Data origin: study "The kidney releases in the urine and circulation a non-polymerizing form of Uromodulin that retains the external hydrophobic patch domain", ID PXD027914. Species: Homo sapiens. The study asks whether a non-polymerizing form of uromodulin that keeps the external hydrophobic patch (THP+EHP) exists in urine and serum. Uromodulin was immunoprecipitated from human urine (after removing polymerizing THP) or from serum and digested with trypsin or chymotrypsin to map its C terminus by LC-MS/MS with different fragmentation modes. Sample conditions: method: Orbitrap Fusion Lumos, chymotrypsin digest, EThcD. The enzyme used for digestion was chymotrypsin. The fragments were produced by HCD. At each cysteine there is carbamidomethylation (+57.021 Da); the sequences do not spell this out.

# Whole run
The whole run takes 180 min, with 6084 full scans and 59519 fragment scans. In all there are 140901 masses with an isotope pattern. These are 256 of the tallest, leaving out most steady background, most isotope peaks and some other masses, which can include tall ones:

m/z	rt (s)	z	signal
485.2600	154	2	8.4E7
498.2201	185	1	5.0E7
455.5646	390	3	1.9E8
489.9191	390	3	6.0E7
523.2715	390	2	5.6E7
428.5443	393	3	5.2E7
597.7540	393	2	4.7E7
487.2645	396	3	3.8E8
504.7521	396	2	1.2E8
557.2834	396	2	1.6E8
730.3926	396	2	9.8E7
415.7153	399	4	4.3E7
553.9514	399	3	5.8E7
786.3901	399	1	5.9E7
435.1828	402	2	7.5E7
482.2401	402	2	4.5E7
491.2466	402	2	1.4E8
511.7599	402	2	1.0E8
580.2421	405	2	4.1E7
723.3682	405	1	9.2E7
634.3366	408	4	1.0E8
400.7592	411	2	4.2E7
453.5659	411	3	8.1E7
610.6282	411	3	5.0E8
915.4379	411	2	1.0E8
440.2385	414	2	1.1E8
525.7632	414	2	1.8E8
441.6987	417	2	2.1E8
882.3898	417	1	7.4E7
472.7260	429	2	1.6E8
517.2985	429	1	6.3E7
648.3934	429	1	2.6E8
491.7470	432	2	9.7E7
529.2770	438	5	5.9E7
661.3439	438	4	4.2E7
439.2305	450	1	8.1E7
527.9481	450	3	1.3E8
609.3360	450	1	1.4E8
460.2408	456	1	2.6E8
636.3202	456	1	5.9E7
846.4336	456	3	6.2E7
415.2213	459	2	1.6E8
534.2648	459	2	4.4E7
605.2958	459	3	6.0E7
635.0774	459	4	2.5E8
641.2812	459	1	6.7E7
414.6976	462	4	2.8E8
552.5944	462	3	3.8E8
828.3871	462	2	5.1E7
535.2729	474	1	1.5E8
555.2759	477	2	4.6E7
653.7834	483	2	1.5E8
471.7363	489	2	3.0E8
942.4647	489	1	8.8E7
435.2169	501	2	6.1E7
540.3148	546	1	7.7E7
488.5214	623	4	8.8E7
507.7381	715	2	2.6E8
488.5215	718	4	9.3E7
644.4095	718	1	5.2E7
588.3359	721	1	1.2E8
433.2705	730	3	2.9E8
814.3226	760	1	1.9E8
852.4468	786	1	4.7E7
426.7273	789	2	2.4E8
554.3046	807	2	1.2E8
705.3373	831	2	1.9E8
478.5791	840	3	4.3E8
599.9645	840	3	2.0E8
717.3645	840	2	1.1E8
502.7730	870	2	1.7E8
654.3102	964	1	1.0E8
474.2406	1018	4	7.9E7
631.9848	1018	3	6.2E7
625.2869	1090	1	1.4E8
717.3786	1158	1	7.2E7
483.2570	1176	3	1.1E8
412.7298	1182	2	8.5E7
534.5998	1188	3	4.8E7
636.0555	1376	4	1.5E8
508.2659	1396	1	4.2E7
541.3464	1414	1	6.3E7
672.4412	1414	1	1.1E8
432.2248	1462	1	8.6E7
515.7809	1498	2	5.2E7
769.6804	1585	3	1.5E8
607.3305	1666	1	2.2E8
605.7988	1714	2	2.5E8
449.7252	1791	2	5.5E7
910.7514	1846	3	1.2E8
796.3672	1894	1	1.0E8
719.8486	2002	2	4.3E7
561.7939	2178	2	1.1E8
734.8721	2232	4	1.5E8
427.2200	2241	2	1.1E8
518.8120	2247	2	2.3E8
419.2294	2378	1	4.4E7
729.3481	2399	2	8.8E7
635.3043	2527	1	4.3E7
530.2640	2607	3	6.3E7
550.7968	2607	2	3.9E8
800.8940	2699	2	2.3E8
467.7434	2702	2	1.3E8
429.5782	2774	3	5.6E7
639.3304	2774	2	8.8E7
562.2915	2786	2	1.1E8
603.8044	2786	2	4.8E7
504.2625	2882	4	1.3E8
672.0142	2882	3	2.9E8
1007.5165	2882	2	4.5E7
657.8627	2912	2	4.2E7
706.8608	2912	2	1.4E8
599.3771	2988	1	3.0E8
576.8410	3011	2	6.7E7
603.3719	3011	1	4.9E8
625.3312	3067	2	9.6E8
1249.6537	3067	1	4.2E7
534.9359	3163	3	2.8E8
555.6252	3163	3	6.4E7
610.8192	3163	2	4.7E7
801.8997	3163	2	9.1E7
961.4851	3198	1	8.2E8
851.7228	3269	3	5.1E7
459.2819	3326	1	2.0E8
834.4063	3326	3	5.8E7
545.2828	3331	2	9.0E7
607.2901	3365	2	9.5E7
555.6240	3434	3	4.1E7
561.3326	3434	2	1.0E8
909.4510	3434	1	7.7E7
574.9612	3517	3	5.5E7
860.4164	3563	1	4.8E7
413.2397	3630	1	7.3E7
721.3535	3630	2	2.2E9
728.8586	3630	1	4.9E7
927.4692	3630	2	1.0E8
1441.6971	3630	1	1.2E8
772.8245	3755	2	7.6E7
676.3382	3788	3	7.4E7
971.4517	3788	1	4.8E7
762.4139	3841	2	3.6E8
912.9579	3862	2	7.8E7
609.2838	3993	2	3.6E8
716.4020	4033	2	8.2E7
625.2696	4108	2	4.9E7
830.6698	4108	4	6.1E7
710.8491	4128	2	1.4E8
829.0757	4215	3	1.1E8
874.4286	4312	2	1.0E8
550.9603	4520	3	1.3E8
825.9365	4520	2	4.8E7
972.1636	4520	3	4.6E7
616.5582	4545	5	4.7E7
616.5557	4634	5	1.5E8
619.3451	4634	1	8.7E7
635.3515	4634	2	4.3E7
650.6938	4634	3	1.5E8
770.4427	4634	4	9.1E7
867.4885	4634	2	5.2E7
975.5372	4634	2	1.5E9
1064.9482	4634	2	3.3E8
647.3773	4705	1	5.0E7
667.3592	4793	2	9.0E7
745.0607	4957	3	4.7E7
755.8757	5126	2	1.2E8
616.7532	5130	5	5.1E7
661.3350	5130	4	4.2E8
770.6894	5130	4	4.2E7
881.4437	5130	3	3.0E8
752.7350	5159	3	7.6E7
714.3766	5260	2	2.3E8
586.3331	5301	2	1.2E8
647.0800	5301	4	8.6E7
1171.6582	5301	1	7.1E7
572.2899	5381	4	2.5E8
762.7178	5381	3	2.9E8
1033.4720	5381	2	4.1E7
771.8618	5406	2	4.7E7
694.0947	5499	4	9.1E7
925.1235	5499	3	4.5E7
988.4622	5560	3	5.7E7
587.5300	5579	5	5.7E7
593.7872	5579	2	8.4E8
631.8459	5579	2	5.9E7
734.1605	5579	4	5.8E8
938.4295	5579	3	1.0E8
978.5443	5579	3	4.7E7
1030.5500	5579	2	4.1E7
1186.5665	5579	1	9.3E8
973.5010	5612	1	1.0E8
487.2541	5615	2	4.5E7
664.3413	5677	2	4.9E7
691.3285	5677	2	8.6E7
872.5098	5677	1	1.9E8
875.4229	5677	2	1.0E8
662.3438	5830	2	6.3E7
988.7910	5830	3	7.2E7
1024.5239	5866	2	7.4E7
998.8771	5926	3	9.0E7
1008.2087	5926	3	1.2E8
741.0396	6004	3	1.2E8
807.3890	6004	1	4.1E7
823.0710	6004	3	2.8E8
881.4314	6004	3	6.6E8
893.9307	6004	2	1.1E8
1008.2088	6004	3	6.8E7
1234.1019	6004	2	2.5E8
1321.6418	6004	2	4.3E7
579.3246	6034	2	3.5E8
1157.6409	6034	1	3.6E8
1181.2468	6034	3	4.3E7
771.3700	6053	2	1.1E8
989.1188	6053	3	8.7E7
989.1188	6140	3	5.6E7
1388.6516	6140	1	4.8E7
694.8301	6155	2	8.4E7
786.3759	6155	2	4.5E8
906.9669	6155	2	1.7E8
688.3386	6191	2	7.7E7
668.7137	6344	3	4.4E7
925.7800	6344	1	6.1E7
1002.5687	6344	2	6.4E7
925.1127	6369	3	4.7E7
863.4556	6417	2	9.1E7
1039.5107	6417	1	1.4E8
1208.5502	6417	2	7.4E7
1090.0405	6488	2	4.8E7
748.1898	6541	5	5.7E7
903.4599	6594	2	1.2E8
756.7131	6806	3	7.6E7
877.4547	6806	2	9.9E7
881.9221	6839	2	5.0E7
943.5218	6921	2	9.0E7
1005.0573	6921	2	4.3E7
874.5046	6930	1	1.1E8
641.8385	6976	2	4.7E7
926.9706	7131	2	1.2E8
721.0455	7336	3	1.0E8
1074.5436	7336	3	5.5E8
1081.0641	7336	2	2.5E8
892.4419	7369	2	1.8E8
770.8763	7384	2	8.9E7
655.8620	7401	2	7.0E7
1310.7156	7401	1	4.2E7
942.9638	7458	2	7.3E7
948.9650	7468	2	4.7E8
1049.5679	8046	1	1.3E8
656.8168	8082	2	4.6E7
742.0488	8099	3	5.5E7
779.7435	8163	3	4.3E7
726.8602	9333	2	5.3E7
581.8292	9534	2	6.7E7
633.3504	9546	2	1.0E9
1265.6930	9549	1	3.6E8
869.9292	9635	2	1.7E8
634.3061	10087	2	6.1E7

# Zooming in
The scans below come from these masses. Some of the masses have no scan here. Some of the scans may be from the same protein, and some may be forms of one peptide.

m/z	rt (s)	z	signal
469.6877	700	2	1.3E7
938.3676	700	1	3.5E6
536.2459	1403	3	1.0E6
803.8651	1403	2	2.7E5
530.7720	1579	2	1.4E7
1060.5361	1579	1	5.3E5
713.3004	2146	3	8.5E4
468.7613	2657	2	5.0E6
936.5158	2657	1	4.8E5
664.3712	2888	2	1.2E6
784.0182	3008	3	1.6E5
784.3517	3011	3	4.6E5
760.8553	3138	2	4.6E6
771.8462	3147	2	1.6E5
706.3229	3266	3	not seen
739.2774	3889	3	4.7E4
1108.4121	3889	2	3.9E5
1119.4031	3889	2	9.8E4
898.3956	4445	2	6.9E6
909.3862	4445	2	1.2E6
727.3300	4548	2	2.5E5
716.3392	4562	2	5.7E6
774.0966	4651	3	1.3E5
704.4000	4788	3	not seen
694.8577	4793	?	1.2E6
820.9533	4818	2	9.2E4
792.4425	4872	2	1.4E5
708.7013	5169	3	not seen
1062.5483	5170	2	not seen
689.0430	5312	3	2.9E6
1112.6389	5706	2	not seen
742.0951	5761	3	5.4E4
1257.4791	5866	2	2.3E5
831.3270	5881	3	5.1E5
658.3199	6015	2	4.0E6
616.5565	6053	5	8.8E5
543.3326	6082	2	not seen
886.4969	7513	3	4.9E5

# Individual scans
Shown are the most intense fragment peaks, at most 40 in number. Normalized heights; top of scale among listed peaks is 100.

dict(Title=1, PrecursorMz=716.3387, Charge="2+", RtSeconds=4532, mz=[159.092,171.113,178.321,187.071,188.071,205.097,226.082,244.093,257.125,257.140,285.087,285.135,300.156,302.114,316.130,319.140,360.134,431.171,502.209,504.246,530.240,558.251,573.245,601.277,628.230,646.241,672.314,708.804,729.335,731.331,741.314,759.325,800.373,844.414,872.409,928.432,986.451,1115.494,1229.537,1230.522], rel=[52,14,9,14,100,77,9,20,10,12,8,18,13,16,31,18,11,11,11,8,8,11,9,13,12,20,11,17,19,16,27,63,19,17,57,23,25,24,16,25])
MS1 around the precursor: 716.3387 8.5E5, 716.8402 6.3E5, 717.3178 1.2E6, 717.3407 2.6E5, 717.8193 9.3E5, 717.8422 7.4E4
Fragment matches:
205.10 y(1)
504.25 y(4)
171.11 b(2)
530.24 b(5)
601.28 b(6)
672.31 b(7)
729.34 b(8)
800.37 b(9)
928.43 b(10)
316.13 y(2)-H2O
257.13 int. GAQ
300.16 int. LGE
360.13 int. ACQ
431.17 int. AACQ
159.09 imm. W
First choice: VAACQAAGAQLGEW
Confidence in the match: 99%
Source protein: IgGFc-binding protein (FCGBP, Q9Y6R7)

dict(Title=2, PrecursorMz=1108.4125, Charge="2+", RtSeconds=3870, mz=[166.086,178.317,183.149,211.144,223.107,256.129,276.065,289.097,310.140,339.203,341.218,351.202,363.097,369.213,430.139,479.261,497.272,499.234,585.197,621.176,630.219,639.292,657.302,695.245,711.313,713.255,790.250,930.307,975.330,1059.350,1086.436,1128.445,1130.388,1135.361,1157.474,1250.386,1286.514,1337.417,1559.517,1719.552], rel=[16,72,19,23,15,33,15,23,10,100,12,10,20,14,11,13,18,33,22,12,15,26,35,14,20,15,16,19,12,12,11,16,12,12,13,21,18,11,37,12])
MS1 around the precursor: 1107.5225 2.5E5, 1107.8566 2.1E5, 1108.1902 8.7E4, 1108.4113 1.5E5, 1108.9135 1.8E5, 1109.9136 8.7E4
Fragment matches:
166.09 y(1)
223.11 y(2)
310.14 y(3)
585.20 y(5)
713.26 y(6)
930.31 y(8)
1059.35 y(9)
1130.39 y(10)
1559.52 y(14)
1719.55 y(15)
256.13 b(3)
369.21 b(4)
497.27 b(5)
657.30 b(6)
1086.44 b(10)
1157.47 b(11)
1286.51 b(12)
695.25 y(6)-H2O
351.20 b(4)-H2O
479.26 b(5)-H2O
639.29 b(6)-H2O
341.22 a(4)
183.15 int. PL-CO
211.14 int. PL
276.07 int. CD
289.10 int. QC
339.20 int. PLQ
363.10 int. CDS
430.14 int. CPDG
499.23 int. PLQC
630.22 int. PDGCAE
711.31 int. PLQCPD
First choice: SAPLQCPDGCAEGCQCDSGF
Confidence in the match: 99%
Source protein: IgGFc-binding protein (FCGBP, Q9Y6R7)

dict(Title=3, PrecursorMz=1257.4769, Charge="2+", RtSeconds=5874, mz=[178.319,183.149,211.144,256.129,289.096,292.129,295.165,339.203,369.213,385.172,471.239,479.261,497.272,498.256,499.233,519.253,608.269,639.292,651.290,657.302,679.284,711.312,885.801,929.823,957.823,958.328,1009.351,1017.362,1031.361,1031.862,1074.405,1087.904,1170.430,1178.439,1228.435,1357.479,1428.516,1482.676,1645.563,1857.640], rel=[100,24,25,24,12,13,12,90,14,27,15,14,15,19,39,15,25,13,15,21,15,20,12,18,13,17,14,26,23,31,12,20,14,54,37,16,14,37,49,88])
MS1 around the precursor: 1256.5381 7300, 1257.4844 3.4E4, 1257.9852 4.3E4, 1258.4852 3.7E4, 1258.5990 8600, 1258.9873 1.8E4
Fragment matches:
295.17 y(2)
1228.44 y(10)
1357.48 y(11)
1428.52 y(12)
1645.56 y(14)
1857.64 y(16)
256.13 b(3)
369.21 b(4)
497.27 b(5)
657.30 b(6)
479.26 b(5)-H2O
639.29 b(6)-H2O
289.10 int. GCA
292.13 int. SGF
339.20 int. PLQ
499.23 int. PLQC
711.31 int. PLQCPD
First choice: SAPLQCPDGCAEGCQCDSGFLY + a sodium ion in place of a proton (+21.982 Da) (site open)
Confidence in the match: 40%
Source protein: IgGFc-binding protein (FCGBP, Q9Y6R7), if the peptide is right

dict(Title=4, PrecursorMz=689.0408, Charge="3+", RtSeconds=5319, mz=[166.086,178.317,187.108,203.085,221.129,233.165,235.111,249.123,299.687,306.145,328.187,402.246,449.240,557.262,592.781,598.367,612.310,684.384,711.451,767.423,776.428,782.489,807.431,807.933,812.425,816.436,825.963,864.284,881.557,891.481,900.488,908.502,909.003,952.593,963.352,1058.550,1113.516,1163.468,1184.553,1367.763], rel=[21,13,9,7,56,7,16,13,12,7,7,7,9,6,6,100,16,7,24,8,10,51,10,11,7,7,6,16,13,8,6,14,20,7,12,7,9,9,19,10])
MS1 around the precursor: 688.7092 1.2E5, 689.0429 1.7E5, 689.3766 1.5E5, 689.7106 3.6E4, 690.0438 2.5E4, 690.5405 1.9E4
Fragment matches:
402.25 y(4)
598.37 y(6)
299.69 y(6)^2
711.45 y(7)
782.49 y(8)
881.56 y(9)
952.59 y(10)
612.31 b(6)
812.43 b(8)
1113.52 b(11)
1184.55 b(12)
First choice: AQGQQVTVDGEAVALPVAVGR
Confidence in the match: 90%
Source protein: IgGFc-binding protein (FCGBP, Q9Y6R7)

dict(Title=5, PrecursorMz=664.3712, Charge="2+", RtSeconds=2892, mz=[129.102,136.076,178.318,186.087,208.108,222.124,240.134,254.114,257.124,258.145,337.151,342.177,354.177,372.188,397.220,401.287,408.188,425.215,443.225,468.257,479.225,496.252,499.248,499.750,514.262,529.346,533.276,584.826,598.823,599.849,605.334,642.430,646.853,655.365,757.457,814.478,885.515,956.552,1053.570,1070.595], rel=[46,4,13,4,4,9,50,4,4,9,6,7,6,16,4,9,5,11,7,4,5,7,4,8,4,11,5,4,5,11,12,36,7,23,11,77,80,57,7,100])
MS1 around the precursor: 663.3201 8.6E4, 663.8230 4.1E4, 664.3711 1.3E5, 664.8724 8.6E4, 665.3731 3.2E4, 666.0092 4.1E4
Fragment matches:
401.29 y(3)
529.35 y(4)
642.43 y(5)
757.46 y(6)
814.48 y(7)
885.52 y(8)
956.55 y(9)
1070.60 y(10)
599.85 y(11)^2
258.15 b(2)
372.19 b(3)
443.23 b(4)
514.26 b(5)
598.82 b(11)^2
1053.57 y(10)-NH3
240.13 b(2)-H2O
354.18 b(3)-H2O
425.22 b(4)-H2O
496.25 b(5)-H2O
533.28 b(10)-H2O^2
655.37 prec-H2O^2
186.09 int. NA
257.12 int. NAA
First choice: EKNAAGDLQRLL
Confidence in the match: 99%
Source protein: IgGFc-binding protein (FCGBP, Q9Y6R7)

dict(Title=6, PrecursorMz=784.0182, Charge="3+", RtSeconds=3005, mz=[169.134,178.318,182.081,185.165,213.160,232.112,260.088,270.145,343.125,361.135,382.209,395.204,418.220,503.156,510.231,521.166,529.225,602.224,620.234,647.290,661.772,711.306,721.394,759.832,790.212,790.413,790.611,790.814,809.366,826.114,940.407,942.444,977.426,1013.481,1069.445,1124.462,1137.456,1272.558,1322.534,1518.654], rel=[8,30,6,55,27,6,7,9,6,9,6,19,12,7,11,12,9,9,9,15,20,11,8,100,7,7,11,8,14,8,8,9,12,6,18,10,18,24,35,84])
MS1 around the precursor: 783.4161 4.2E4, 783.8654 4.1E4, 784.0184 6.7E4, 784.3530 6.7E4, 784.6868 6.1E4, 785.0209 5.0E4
Fragment matches:
182.08 y(1)
395.20 y(3)
510.23 y(4)
647.29 y(5)
977.43 y(8)
1137.46 y(9)
1322.53 y(11)
661.77 y(11)^2
711.31 y(12)^2
1518.65 y(13)
759.83 y(13)^2
809.37 y(14)^2
1069.45 y(19)^2
213.16 b(2)
185.17 a(2)
260.09 int. SGD
361.14 int. SGDT
382.21 int. PVGQ
First choice: VLSGDTCVPVGQCGCLHDGRY
Confidence in the match: 99%
Source protein: IgGFc-binding protein (FCGBP, Q9Y6R7)

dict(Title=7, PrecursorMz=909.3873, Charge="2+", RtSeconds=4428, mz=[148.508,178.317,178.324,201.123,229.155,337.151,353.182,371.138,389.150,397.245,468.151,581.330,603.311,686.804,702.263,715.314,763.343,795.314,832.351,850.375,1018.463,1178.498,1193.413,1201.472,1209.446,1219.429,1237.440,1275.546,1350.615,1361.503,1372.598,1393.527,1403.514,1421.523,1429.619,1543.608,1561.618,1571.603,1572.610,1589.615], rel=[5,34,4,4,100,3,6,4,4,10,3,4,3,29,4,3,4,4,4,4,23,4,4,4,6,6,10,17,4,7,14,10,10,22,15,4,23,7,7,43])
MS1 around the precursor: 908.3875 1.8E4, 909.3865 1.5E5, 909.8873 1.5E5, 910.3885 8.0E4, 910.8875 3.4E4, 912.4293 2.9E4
Fragment matches: none
First choice: unknown

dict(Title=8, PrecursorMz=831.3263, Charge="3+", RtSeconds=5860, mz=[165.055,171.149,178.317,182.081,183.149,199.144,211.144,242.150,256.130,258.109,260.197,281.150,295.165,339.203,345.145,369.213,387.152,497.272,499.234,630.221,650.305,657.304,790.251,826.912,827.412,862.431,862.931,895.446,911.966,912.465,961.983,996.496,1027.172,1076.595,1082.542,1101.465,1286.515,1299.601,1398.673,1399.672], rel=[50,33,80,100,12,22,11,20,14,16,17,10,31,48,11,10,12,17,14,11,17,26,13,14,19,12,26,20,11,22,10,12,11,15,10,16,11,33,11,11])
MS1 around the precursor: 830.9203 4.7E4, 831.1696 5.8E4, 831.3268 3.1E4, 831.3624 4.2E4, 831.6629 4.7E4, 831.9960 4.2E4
Relative to scan 2, this peptide measures about 276.15 Da heavier. Shared peaks include that scan's b(3), b(4), b(5), b(6) and b(12).
Fragment matches:
182.08 y(1)
295.17 y(2)
256.13 b(3)
369.21 b(4)
497.27 b(5)
657.30 b(6)
1286.52 b(12)
258.11 int. AEG
339.20 int. PLQ
499.23 int. PLQC
630.22 int. PDGCAE
First choice: SAPLQCPDGCAEGCQCDSGFLY
Confidence in the match: 90%
Source protein: IgGFc-binding protein (FCGBP, Q9Y6R7)

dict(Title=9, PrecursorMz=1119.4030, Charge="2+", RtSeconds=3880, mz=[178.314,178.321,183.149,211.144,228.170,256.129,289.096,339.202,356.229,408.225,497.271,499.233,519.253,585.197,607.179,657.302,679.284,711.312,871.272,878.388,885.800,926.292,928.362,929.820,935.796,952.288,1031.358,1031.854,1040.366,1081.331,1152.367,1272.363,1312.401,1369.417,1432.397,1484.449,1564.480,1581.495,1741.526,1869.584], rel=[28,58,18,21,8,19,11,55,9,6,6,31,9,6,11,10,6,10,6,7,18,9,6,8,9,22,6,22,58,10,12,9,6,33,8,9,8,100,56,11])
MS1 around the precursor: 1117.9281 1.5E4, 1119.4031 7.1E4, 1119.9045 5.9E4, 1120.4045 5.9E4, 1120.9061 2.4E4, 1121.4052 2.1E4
Relative to scan 2, this peptide measures about 21.98 Da heavier. Shared peaks include scan 2's b(3), b(5) and b(6). Moved by the same mass: scan 2's y(5) to 607.18, y(8) to 952.29, y(9) to 1081.33, y(10) to 1152.37, y(14) to 1581.50.
Fragment matches:
607.18 y(5)
952.29 y(8)
1081.33 y(9)
1152.37 y(10)
1312.40 y(11)
1369.42 y(12)
1484.45 y(13)
1581.50 y(14)
1741.53 y(15)
1869.58 y(16)
256.13 b(3)
497.27 b(5)
657.30 b(6)
1564.48 y(14)-NH3
183.15 int. PL-CO
211.14 int. PL
289.10 int. QC
339.20 int. PLQ
499.23 int. PLQC
711.31 int. PLQCPD
First choice: SAPLQCPDGCAEGCQCDSGF with a sodium ion in place of a proton (+21.982 Da); the site is not settled
Confidence in the match: 90%
Source protein: IgGFc-binding protein (FCGBP, Q9Y6R7)

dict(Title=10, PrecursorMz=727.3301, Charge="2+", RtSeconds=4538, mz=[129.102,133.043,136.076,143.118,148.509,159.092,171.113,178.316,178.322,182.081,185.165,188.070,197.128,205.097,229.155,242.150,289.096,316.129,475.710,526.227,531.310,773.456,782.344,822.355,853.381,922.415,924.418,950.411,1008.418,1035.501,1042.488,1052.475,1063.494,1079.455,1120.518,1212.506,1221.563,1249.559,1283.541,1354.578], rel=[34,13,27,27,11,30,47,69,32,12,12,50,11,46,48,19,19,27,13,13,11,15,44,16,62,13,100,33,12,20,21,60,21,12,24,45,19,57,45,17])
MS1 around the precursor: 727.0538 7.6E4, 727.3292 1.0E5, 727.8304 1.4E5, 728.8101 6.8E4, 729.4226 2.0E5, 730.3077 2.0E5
Fragment matches: none
First choice: no confident match

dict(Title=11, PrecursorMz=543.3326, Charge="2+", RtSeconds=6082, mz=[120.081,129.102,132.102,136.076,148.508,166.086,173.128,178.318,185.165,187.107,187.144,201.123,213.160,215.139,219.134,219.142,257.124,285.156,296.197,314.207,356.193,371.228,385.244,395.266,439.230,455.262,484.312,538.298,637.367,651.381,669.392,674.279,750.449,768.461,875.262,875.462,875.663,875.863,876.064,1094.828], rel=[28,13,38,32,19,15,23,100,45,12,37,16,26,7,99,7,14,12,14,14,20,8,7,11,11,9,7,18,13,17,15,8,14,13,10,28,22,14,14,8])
Fragment matches:
132.10 y(1)
219.13 y(2)
213.16 b(2)
314.21 b(3)
484.31 b(5)
669.39 b(7)
768.46 b(8)
201.12 y(2)-H2O
296.20 b(3)-H2O
395.27 b(4)-H2O
651.38 b(7)-H2O
750.45 b(8)-H2O
185.17 a(2)
257.12 int. AGQ
285.16 int. GQV
356.19 int. VAGQ
371.23 int. VTVA
First choice: LVTVAGQVVSL
Confidence in the match: 99%
Source protein: IgGFc-binding protein (FCGBP, Q9Y6R7)

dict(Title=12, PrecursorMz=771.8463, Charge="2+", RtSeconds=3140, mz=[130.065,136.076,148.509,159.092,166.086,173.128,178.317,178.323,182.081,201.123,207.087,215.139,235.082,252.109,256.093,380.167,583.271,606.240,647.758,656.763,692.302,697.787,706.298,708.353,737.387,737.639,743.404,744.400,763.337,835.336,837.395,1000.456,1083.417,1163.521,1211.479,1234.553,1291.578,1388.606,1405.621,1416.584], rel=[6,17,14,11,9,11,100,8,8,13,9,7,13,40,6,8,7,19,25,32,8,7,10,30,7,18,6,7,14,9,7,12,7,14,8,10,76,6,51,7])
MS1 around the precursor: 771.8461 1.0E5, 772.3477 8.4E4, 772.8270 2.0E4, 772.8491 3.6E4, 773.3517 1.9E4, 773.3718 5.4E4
Fragment matches:
708.35 y(6)
837.40 y(7)
1000.46 y(8)
1163.52 y(9)
1234.55 y(10)
1291.58 y(11)
1405.62 y(12)
252.11 b(2)
380.17 b(4)
706.30 b(6)
835.34 b(7)
1083.42 b(9)
1211.48 b(10)
606.24 b(10)^2
656.76 b(11)^2
1388.61 y(12)-NH3
235.08 b(2)-NH3
647.76 b(11)-H2O^2
697.79 b(12)-NH3^2
763.34 prec-NH3^2
173.13 int. TV-CO
201.12 int. TV
136.08 imm. Y
First choice: HNGAYYEPEQTVL with a sodium ion in place of a proton (+21.982 Da); the site is not settled
Confidence in the match: 90%
Source protein: IgGFc-binding protein (FCGBP, Q9Y6R7)

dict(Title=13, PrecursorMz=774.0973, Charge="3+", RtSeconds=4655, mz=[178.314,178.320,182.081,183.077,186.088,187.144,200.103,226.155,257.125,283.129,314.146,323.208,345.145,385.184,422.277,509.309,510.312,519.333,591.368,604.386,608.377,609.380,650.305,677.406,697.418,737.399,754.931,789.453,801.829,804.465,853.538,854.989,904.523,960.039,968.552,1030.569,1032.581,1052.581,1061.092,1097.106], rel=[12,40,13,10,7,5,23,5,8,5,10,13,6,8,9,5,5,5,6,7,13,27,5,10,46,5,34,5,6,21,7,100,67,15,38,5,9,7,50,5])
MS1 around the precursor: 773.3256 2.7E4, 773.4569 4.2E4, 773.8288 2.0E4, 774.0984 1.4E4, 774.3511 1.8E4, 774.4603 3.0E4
Fragment matches:
853.54 y(8)
519.33 y(10)^2
604.39 y(12)^2
697.42 y(14)^2
754.93 y(15)^2
804.47 y(16)^2
854.99 y(17)^2
904.52 y(18)^2
968.55 y(19)^2
1032.58 y(20)^2
1061.09 y(21)^2
200.10 b(2)
257.13 b(3)
385.18 b(4)
960.04 y(19)-NH3^2
1052.58 y(21)-NH3^2
183.08 b(2)-NH3
186.09 int. QG
314.15 int. QGQ
First choice: AQGQQVTVDGEAVALPVAVGRVR
Confidence in the match: 99%
Source protein: IgGFc-binding protein (FCGBP, Q9Y6R7)

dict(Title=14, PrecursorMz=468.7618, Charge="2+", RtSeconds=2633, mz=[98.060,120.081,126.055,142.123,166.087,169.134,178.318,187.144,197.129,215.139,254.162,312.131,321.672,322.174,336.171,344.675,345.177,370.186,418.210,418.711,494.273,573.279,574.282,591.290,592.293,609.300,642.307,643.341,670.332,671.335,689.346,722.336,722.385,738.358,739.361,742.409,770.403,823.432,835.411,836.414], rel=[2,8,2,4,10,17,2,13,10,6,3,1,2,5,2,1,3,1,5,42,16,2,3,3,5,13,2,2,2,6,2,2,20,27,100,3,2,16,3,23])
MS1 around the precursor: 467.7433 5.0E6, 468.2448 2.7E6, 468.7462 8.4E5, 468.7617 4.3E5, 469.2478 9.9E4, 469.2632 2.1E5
Fragment matches:
494.27 y(4)
609.30 y(5)
722.39 y(6)
823.43 y(7)
215.14 b(2)
591.29 y(5)-H2O
197.13 b(2)-H2O
187.14 a(2)
First choice: ITLDGRVY
Confidence in the match: 95%
Source protein: IgGFc-binding protein (FCGBP, Q9Y6R7)

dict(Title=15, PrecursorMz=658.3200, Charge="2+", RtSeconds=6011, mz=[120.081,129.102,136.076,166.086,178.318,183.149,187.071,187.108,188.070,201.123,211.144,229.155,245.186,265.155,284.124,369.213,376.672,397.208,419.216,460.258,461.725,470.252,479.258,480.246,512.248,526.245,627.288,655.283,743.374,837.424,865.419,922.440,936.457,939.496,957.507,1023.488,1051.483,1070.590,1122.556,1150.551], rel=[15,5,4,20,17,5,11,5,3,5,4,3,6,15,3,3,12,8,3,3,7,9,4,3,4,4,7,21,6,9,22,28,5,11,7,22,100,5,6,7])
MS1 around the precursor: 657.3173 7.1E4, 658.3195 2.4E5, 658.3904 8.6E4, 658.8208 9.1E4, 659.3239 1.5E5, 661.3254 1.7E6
Fragment matches:
166.09 y(1)
265.16 y(2)
655.28 b(5)
376.67 b(6)^2
865.42 b(7)
922.44 b(8)
461.73 b(8)^2
1051.48 b(9)
526.25 b(9)^2
1150.55 b(10)
627.29 a(5)
837.42 a(7)
1023.49 a(9)
1122.56 a(10)
183.15 int. PL-CO
187.07 int. GE
211.14 int. PL
397.21 int. PLGE
120.08 imm. F
136.08 imm. Y
First choice: DGRYYPLGEVF
Confidence in the match: 99%
Source protein: IgGFc-binding protein (FCGBP, Q9Y6R7)

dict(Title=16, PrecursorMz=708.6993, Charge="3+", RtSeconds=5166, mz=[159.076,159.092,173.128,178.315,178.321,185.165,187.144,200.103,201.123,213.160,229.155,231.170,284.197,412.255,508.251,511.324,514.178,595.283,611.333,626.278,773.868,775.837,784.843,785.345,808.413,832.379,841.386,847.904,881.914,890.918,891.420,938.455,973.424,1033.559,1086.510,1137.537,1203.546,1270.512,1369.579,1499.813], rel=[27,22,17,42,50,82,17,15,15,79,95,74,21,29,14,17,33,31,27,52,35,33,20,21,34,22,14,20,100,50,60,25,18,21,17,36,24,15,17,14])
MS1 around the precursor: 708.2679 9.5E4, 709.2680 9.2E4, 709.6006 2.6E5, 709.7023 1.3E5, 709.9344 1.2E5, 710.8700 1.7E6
Fragment matches:
231.17 y(2)
213.16 b(2)
284.20 b(3)
412.26 b(4)
511.32 b(5)
808.41 b(7)
1033.56 b(9)
773.87 b(14)^2
890.92 b(16)^2
881.91 b(16)-H2O^2
938.46 b(17)-H2O^2
185.17 a(2)
173.13 int. SI-CO
200.10 int. AQ
201.12 int. SI
514.18 int. PGDED
891.42 b(16)^2 iso1
First choice: VLAQVCHPKPGDEDFSIVL
Confidence in the match: 99%
Source protein: IgGFc-binding protein (FCGBP, Q9Y6R7)

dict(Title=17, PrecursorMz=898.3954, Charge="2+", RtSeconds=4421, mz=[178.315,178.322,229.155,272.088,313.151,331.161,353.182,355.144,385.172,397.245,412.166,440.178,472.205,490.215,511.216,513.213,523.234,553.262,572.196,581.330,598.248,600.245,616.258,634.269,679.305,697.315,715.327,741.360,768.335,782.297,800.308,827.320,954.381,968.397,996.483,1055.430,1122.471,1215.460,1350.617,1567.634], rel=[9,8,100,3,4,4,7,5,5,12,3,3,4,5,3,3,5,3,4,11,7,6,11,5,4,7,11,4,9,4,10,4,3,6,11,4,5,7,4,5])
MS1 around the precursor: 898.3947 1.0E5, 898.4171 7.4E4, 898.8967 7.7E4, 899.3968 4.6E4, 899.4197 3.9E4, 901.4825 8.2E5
Fragment matches:
229.16 y(2)
397.25 y(4)
581.33 y(6)
741.36 y(7)
996.48 y(10)
1350.62 y(13)
800.31 b(7)
968.40 b(9)
1055.43 b(10)
1215.46 b(11)
1567.63 b(15)
782.30 b(7)-H2O
353.18 int. PSPA
355.14 int. PPC
412.17 int. CGPP
513.21 int. PCPAS
523.23 int. PPCPA
600.25 int. PASCPS
First choice: EVCGPPCPASCPSPAPL
Confidence in the match: 90%
Source protein: IgGFc-binding protein (FCGBP, Q9Y6R7)

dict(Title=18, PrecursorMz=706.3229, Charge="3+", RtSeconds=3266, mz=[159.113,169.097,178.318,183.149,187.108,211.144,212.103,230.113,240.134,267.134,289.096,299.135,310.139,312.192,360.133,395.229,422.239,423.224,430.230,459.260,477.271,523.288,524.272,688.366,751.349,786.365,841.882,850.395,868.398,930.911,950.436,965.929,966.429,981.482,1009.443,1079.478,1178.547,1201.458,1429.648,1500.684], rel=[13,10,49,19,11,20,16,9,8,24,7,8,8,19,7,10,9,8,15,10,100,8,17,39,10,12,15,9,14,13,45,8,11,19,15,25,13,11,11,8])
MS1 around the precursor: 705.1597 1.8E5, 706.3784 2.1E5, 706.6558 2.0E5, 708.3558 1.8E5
Fragment matches:
267.13 y(2)
950.44 y(7)
1079.48 y(8)
1178.55 y(9)
1429.65 y(12)
1500.68 y(13)
786.37 y(14)^2
850.40 y(15)^2
965.93 y(17)^2
1009.44 y(18)^2
187.11 b(2)
841.88 y(15)-NH3^2
169.10 b(2)-H2O
240.13 b(3)-H2O
159.11 a(2)
360.13 int. ACQ
966.43 y(17)^2 iso1
First choice: VSACQAAGGHVEPWRN[Deamidated]ETF
Confidence in the match: 95%
Source protein: IgGFc-binding protein (FCGBP, Q9Y6R7)

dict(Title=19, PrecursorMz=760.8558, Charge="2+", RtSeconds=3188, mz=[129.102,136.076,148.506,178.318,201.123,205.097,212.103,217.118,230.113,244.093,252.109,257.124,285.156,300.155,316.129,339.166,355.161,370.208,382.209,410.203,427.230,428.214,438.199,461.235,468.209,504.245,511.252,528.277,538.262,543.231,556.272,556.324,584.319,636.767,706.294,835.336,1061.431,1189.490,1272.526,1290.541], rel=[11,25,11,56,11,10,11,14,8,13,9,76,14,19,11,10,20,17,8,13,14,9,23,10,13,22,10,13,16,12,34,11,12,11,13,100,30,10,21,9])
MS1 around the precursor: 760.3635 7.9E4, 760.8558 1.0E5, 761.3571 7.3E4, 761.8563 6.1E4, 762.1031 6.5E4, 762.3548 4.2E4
Against scan 12, the neutral mass is about 21.98 Da lighter. Shared peaks include that scan's b(2), b(6) and b(7). Moved by the same mass: that scan's b(9) to 1061.43, b(10) to 1189.49.
Fragment matches:
252.11 b(2)
543.23 b(5)
706.29 b(6)
835.34 b(7)
1061.43 b(9)
1189.49 b(10)
1290.54 b(11)
1272.53 b(11)-H2O
636.77 b(11)-H2O^2
355.16 int. PEQ
136.08 imm. Y
First choice: HNGAYYEPEQTVL
Confidence in the match: 99%
Source protein: IgGFc-binding protein (FCGBP, Q9Y6R7)

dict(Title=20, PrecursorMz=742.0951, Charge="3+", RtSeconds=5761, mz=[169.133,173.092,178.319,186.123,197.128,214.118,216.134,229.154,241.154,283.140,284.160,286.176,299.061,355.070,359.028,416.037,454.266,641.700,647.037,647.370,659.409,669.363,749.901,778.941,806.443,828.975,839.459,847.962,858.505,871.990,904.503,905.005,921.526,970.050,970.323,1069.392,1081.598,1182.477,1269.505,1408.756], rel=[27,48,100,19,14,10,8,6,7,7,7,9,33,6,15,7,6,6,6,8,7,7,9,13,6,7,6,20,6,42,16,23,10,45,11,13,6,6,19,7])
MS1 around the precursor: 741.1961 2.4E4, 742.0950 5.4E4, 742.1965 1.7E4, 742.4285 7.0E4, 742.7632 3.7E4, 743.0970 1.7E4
Fragment matches:
659.41 y(7)
858.51 y(9)
778.94 y(16)^2
871.99 y(18)^2
921.53 y(19)^2
970.05 y(20)^2
647.04 y(20)^3
173.09 b(2)
286.18 b(3)
284.16 int. PVS
454.27 int. PVSVA
647.37 y(20)^3 iso1
First choice: TALPVSVADGRISVAQGASKALL
Confidence in the match: 90%
Source protein: IgGFc-binding protein (FCGBP, Q9Y6R7)

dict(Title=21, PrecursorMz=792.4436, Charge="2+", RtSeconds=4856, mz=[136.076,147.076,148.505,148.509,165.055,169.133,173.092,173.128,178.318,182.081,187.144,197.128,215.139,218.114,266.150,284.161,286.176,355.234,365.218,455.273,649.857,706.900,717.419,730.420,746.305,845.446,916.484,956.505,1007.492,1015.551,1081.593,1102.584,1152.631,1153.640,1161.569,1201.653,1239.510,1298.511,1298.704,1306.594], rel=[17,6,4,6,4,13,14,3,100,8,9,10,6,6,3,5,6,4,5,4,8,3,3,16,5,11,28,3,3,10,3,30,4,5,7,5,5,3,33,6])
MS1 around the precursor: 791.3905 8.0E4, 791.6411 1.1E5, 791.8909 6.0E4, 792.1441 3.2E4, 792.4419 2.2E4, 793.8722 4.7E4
Relative to scan 20, the neutral mass is about 640.39 Da lighter. The peaks in common include scan 20's b(2) and b(3). Shifted by that mass, divided by the ion's charge: that scan's y(9) to 218.11 (y(2) here), y(20)^2 to 649.86 (y(13)^2 here).
Fragment matches:
147.08 y(1)
218.11 y(2)
730.42 y(7)
845.45 y(8)
916.48 y(9)
1015.55 y(10)
1102.58 y(11)
1201.65 y(12)
1298.70 y(13)
649.86 y(13)^2
173.09 b(2)
286.18 b(3)
365.22 b(4)-H2O
169.13 int. PV-CO
197.13 int. PV
266.15 int. PVS-H2O
284.16 int. PVS
First choice: TALPVSVADGRISVAQ
Confidence in the match: 99%
Source protein: IgGFc-binding protein (FCGBP, Q9Y6R7)

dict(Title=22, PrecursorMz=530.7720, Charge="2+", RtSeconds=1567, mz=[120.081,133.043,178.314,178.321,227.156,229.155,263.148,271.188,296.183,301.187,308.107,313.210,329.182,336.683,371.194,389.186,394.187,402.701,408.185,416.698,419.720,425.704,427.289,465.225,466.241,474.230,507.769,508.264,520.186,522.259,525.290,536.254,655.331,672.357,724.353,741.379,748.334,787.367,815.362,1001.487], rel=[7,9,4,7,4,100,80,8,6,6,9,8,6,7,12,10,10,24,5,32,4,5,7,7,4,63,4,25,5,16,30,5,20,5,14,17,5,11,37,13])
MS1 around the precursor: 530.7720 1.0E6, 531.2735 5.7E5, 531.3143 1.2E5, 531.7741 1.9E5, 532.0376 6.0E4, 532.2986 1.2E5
Fragment matches:
229.16 y(2)
389.19 y(3)
536.25 y(4)
748.33 y(6)
313.21 b(2)
525.29 b(4)
263.15 b(4)^2
672.36 b(5)
336.68 b(5)^2
416.70 b(6)^2
465.23 b(7)^2
296.18 b(2)-NH3
508.26 b(4)-NH3
655.33 b(5)-NH3
815.36 b(6)-NH3
408.19 b(6)-NH3^2
522.26 prec-NH3^2
308.11 int. FC
520.19 int. PDFC
120.08 imm. F
133.04 imm. C(cam)
First choice: RRPDFCPL
Confidence in the match: 99%
Source protein: IgGFc-binding protein (FCGBP, Q9Y6R7)

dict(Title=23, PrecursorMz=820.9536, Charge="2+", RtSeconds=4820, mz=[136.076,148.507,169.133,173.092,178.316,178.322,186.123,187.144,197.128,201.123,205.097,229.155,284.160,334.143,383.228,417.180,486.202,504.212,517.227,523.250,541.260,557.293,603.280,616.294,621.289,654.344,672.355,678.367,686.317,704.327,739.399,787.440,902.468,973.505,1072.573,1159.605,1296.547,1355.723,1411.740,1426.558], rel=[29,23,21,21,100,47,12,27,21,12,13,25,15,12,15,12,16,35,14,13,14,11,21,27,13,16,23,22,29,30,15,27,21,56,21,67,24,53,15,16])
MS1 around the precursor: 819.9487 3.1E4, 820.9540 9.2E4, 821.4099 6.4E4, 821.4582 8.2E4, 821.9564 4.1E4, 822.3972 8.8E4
Against scan 21, this peptide measures about 57.02 Da heavier. The peaks in common include scan 21's b(2). Shifted by that mass: scan 21's y(7) to 787.44 (y(8) here), y(8) to 902.47 (y(9) here), y(9) to 973.51 (y(10) here), y(10) to 1072.57 (y(11) here), y(11) to 1159.61 (y(12) here).
Fragment matches:
787.44 y(8)
902.47 y(9)
973.51 y(10)
1072.57 y(11)
1159.61 y(12)
1355.72 y(14)
678.37 y(14)^2
173.09 b(2)
383.23 b(4)
557.29 y(6)-NH3
284.16 int. PVS
First choice: TALPVSVADGRISVAQG
Confidence in the match: 99%
Source protein: IgGFc-binding protein (FCGBP, Q9Y6R7)

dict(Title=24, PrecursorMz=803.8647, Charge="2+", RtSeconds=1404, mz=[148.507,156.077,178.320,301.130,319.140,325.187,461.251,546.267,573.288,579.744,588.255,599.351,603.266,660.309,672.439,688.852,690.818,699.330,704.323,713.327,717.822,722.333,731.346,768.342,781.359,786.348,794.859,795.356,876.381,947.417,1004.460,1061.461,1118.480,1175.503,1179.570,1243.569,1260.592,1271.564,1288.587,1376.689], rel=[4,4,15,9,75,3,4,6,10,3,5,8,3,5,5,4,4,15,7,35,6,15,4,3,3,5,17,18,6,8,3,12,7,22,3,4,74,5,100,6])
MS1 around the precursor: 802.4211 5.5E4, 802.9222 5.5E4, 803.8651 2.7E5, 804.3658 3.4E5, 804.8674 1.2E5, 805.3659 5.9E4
Fragment matches:
319.14 y(2)
546.27 y(5)
660.31 y(6)
731.35 y(7)
1004.46 y(9)
717.82 y(13)^2
768.34 y(14)^2
603.27 b(6)
876.38 b(8)
947.42 b(9)
1061.46 b(10)
1118.48 b(11)
1175.50 b(12)
588.26 b(12)^2
1288.59 b(13)
713.33 b(14)^2
301.13 y(2)-H2O
579.74 b(12)-NH3^2
1271.56 b(13)-NH3
704.32 b(14)-H2O^2
1260.59 a(13)
794.86 prec-H2O^2
795.36 prec-NH3^2
First choice: ATGCGRCLANGGIHY
Confidence in the match: 99%
Source protein: IgGFc-binding protein (FCGBP, Q9Y6R7)

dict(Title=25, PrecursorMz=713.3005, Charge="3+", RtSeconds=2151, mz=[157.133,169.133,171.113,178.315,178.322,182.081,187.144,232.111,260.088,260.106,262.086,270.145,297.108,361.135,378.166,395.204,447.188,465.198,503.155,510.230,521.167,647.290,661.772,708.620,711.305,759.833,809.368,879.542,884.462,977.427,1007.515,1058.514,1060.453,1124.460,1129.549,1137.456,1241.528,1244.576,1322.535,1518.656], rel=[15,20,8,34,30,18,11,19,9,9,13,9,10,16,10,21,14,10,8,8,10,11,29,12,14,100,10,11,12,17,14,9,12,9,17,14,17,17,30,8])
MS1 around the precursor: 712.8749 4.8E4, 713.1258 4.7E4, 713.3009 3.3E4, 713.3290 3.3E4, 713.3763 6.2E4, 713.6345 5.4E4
Compared with scan 6, this peptide measures about 212.15 Da lighter. Recurring here: scan 6's y(8), y(9), y(11), y(11)^2, y(12)^2, y(13), y(13)^2 and y(14)^2.
Fragment matches:
182.08 y(1)
395.20 y(3)
510.23 y(4)
647.29 y(5)
977.43 y(8)
1137.46 y(9)
1322.54 y(11)
661.77 y(11)^2
711.31 y(12)^2
1518.66 y(13)
759.83 y(13)^2
809.37 y(14)^2
260.09 b(3)
361.14 b(4)
521.17 b(5)
503.16 b(5)-H2O
232.11 int. CV-CO
260.11 int. CV
262.09 int. TC
First choice: SGDTCVPVGQCGCLHDGRY
Confidence in the match: 99%
Source protein: IgGFc-binding protein (FCGBP, Q9Y6R7)

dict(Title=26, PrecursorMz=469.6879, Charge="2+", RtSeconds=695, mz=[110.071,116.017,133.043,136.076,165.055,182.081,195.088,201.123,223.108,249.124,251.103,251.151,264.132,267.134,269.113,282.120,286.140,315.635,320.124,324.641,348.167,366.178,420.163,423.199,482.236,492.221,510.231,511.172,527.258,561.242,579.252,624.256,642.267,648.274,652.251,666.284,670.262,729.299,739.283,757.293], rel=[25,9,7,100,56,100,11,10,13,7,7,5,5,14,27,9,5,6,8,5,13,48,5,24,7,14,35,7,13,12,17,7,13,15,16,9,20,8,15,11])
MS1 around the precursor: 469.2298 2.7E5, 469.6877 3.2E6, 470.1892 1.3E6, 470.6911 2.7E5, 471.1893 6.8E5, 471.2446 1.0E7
Fragment matches:
182.08 y(1)
269.11 y(2)
366.18 b(3)
423.20 b(4)
510.23 b(5)
670.26 b(6)
757.29 b(7)
251.10 y(2)-H2O
348.17 b(3)-H2O
492.22 b(5)-H2O
652.25 b(6)-H2O
739.28 b(7)-H2O
201.12 a(2)
482.24 a(5)
642.27 a(6)
729.30 a(7)
195.09 int. HG
251.15 int. LH
282.12 int. HGS
110.07 imm. H
133.04 imm. C(cam)
136.08 imm. Y
First choice: DLHGSCSY
Confidence in the match: 99%
Source protein: IgGFc-binding protein (FCGBP, Q9Y6R7)

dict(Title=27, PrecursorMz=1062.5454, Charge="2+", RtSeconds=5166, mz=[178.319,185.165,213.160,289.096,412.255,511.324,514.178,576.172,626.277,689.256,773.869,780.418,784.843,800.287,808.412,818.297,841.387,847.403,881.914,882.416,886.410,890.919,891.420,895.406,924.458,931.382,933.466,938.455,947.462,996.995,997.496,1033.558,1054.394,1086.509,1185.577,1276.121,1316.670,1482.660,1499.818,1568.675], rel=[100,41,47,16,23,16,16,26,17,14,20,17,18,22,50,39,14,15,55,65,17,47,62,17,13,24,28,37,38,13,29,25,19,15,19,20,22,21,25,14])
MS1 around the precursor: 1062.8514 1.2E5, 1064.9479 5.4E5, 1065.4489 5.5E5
The same neutral mass as scan 16, in a different charge state and at about the same time. Shared peaks include that scan's b(2), b(4), b(5), b(7), b(9), b(14)^2 and b(16)^2.
Fragment matches:
1316.67 y(12)
213.16 b(2)
412.26 b(4)
511.32 b(5)
808.41 b(7)
1033.56 b(9)
773.87 b(14)^2
847.40 b(15)^2
890.92 b(16)^2
947.46 b(17)^2
997.00 b(18)^2
881.91 b(16)-H2O^2
938.46 b(17)-H2O^2
185.17 a(2)
780.42 a(7)
514.18 int. PGDED
882.42 b(16)-H2O^2 iso1
891.42 b(16)^2 iso1
997.50 b(18)^2 iso1
First choice: VLAQVCHPKPGDEDFSIVL
Confidence in the match: 99%
Source protein: IgGFc-binding protein (FCGBP, Q9Y6R7)

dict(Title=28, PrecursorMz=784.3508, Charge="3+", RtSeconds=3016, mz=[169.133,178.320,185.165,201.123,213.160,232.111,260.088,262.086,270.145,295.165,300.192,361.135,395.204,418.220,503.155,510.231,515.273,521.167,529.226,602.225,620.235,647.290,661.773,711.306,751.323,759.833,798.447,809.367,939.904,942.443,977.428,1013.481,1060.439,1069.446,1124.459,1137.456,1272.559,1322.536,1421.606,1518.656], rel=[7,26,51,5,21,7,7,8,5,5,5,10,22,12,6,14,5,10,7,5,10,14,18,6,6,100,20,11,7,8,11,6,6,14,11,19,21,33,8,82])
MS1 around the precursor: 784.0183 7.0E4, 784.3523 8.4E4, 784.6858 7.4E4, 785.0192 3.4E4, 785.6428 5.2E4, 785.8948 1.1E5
Fragment matches:
395.20 y(3)
510.23 y(4)
647.29 y(5)
977.43 y(8)
1137.46 y(9)
1322.54 y(11)
661.77 y(11)^2
1421.61 y(12)
711.31 y(12)^2
1518.66 y(13)
759.83 y(13)^2
809.37 y(14)^2
939.90 y(16)^2
1069.45 y(19)^2
213.16 b(2)
300.19 b(3)
751.32 y(13)-NH3^2
1060.44 y(19)-H2O^2
185.17 a(2)
201.12 int. LS
260.09 int. SGD
262.09 int. TC
361.14 int. SGDT
First choice: VLSGDTCVPVGQCGCLHDGRY with an M+1 precursor
Confidence in the match: 99%
Source protein: IgGFc-binding protein (FCGBP, Q9Y6R7)

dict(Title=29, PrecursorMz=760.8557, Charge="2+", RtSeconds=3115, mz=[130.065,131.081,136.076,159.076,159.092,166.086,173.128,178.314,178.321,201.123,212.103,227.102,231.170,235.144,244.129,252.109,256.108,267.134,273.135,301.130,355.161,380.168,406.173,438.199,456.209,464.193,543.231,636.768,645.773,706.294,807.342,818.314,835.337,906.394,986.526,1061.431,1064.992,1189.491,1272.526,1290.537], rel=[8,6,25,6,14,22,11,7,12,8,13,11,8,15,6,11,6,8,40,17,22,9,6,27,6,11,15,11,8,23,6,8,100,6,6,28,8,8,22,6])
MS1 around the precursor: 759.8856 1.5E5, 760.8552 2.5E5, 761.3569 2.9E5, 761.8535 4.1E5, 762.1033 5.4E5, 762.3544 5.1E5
The same precursor as scan 19. Shared peaks include that scan's b(2), b(5), b(6), b(7), b(9), b(10) and b(11).
Fragment matches:
231.17 y(2)
252.11 b(2)
380.17 b(4)
543.23 b(5)
706.29 b(6)
835.34 b(7)
1061.43 b(9)
1189.49 b(10)
1290.54 b(11)
645.77 b(11)^2
818.31 b(7)-NH3
1272.53 b(11)-H2O
636.77 b(11)-H2O^2
807.34 a(7)
173.13 int. TV-CO
201.12 int. TV
227.10 int. EP
355.16 int. PEQ
406.17 int. NGAY
456.21 int. PEQT
136.08 imm. Y
First choice: HNGAYYEPEQTVL
Confidence in the match: 99%
Source protein: IgGFc-binding protein (FCGBP, Q9Y6R7)

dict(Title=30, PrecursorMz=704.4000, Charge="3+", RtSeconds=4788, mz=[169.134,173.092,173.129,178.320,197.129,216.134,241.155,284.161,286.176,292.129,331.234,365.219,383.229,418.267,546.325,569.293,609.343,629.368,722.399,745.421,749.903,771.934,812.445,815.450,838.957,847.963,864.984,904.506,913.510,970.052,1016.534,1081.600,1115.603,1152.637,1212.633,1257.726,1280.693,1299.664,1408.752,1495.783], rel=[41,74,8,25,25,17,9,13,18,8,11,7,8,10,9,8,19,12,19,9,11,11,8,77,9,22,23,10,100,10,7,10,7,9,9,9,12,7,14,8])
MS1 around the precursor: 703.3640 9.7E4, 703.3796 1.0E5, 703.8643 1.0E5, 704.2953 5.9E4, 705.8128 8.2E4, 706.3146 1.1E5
Against scan 20, this peptide measures about 113.09 Da lighter. Shared peaks include scan 20's b(2) and b(3). Moved by the same mass, divided by the ion's charge: that scan's y(7) to 546.33 (y(6) here), y(9) to 745.42 (y(8) here), y(16)^2 to 722.40 (y(15)^2 here), y(18)^2 to 815.45 (y(17)^2 here), y(19)^2 to 864.98 (y(18)^2 here).
Fragment matches:
331.23 y(3)
418.27 y(4)
546.33 y(6)
745.42 y(8)
1257.73 y(13)
629.37 y(13)^2
722.40 y(15)^2
771.93 y(16)^2
815.45 y(17)^2
864.98 y(18)^2
913.51 y(19)^2
609.34 y(19)^3
970.05 y(20)^2
173.09 b(2)
286.18 b(3)
383.23 b(4)
904.51 y(19)-H2O^2
365.22 b(4)-H2O
838.96 b(18)-NH3^2
169.13 int. PV-CO
197.13 int. PV
216.13 int. SK
284.16 int. PVS
569.29 int. PVSVAD
First choice: TALPVSVADGRISVAQGASKAL
Confidence in the match: 99%
Source protein: IgGFc-binding protein (FCGBP, Q9Y6R7)

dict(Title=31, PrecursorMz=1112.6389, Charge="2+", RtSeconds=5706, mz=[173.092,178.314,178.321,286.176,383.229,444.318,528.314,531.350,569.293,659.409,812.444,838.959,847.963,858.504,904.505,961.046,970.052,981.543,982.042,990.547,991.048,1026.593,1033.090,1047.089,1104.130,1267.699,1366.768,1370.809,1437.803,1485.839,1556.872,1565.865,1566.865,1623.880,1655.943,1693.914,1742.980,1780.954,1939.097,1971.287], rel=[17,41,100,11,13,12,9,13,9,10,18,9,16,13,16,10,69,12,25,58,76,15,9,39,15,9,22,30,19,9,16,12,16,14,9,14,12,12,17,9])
The same neutral mass as scan 20, in a different charge state. Recurring here: scan 20's b(2), b(3), y(7), y(9) and y(20)^2.
Fragment matches:
444.32 y(4)
531.35 y(5)
659.41 y(7)
858.50 y(9)
1370.81 y(14)
1485.84 y(15)
1556.87 y(16)
1655.94 y(17)
1742.98 y(18)
1939.10 y(20)
970.05 y(20)^2
1026.59 y(21)^2
173.09 b(2)
286.18 b(3)
383.23 b(4)
1267.70 b(13)
1366.77 b(14)
1437.80 b(15)
1565.87 b(16)
1693.91 b(18)
1780.95 b(19)
990.55 b(21)^2
1047.09 b(22)^2
961.05 y(20)-H2O^2
838.96 b(18)-NH3^2
981.54 b(21)-H2O^2
982.04 b(21)-NH3^2
1104.13 prec-NH3^2
569.29 int. PVSVAD
991.05 b(21)^2 iso1
1566.87 b(16) iso1
First choice: TALPVSVADGRISVAQGASKALL
Confidence in the match: 99%
Source protein: IgGFc-binding protein (FCGBP, Q9Y6R7)

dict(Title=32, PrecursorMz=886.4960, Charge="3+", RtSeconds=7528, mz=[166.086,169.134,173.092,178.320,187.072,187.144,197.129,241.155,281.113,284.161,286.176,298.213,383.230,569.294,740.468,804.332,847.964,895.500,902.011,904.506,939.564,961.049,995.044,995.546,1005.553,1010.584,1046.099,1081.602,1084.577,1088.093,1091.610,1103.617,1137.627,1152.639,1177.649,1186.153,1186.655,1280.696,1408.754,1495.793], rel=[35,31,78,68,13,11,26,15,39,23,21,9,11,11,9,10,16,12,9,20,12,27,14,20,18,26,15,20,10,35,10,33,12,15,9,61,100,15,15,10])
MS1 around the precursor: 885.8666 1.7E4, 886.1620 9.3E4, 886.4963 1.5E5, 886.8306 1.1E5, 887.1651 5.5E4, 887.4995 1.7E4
Fragment matches:
166.09 y(1)
281.11 y(2)
1091.61 y(11)
902.01 y(18)^2
995.04 y(20)^2
1088.09 y(22)^2
1137.63 y(23)^2
1186.15 y(24)^2
173.09 b(2)
286.18 b(3)
383.23 b(4)
1177.65 y(24)-NH3^2
284.16 int. PVS
298.21 int. ALL
569.29 int. PVSVAD
995.55 y(20)^2 iso1
1186.66 y(24)^2 iso1
First choice: TALPVSVADGRISVAQGASKALLVADF with an M+1 precursor
Confidence in the match: 90%
Source protein: IgGFc-binding protein (FCGBP, Q9Y6R7)

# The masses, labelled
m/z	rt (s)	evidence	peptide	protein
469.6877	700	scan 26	DLHGSCSY	FCGBP
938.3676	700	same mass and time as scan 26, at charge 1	DLHGSCSY	FCGBP
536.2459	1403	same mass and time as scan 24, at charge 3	ATGCGRCLANGGIHY	FCGBP
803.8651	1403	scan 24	ATGCGRCLANGGIHY	FCGBP
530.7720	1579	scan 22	RRPDFCPL	FCGBP
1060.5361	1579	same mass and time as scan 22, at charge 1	RRPDFCPL	FCGBP
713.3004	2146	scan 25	SGDTCVPVGQCGCLHDGRY	FCGBP
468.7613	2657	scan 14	ITLDGRVY	FCGBP
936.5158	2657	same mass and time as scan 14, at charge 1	ITLDGRVY	FCGBP
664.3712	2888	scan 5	EKNAAGDLQRLL	FCGBP
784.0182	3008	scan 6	VLSGDTCVPVGQCGCLHDGRY	FCGBP
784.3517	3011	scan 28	VLSGDTCVPVGQCGCLHDGRY with an M+1 precursor	FCGBP
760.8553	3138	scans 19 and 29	HNGAYYEPEQTVL	FCGBP
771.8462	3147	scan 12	HNGAYYEPEQTVL + a sodium ion in place of a proton (+21.982 Da) (site open)	FCGBP
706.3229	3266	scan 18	VSACQAAGGHVEPWRN[Deamidated]ETF	FCGBP
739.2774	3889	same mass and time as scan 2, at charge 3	SAPLQCPDGCAEGCQCDSGF	FCGBP
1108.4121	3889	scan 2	SAPLQCPDGCAEGCQCDSGF	FCGBP
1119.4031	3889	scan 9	SAPLQCPDGCAEGCQCDSGF and a sodium ion in place of a proton (+21.982 Da), position not fixed by the fragments	FCGBP
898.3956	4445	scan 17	EVCGPPCPASCPSPAPL	FCGBP
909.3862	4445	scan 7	unassigned	-
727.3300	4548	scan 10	unassigned	-
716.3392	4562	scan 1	VAACQAAGAQLGEW	FCGBP
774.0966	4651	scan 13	AQGQQVTVDGEAVALPVAVGRVR	FCGBP
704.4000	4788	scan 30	TALPVSVADGRISVAQGASKAL	FCGBP
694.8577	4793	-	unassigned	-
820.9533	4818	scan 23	TALPVSVADGRISVAQG	FCGBP
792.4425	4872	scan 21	TALPVSVADGRISVAQ	FCGBP
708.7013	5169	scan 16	VLAQVCHPKPGDEDFSIVL	FCGBP
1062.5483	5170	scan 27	VLAQVCHPKPGDEDFSIVL	FCGBP
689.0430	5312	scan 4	AQGQQVTVDGEAVALPVAVGR	FCGBP
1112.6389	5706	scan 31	TALPVSVADGRISVAQGASKALL	FCGBP
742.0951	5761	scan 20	TALPVSVADGRISVAQGASKALL	FCGBP
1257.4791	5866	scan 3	SAPLQCPDGCAEGCQCDSGFLY with a sodium ion in place of a proton (+21.982 Da) (unlocalised) (only a guess)	FCGBP, if the peptide is right
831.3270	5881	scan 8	SAPLQCPDGCAEGCQCDSGFLY	FCGBP
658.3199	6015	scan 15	DGRYYPLGEVF	FCGBP
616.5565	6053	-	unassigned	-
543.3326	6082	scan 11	LVTVAGQVVSL	FCGBP
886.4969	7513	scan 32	TALPVSVADGRISVAQGASKALLVADF with an M+1 precursor	FCGBP

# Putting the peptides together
- Scans 1, 2, 4, 5, 6, 8, 9, 11, 12, 13, 14, 15, 16, 17, 18, 19, 20, 21, 22, 23, 24, 25, 26, 27, 28, 29, 30, 31 and 32: 23 peptides of IgGFc-binding protein (FCGBP, Q9Y6R7). These scans cover residues 2754-2775, 2790-2802, 3158-3174, 3911-3929, 4163-4189, 4716-4737, 4780-4807 and 4850-4944 of its 5405 residues. Scan 3 may belong here too.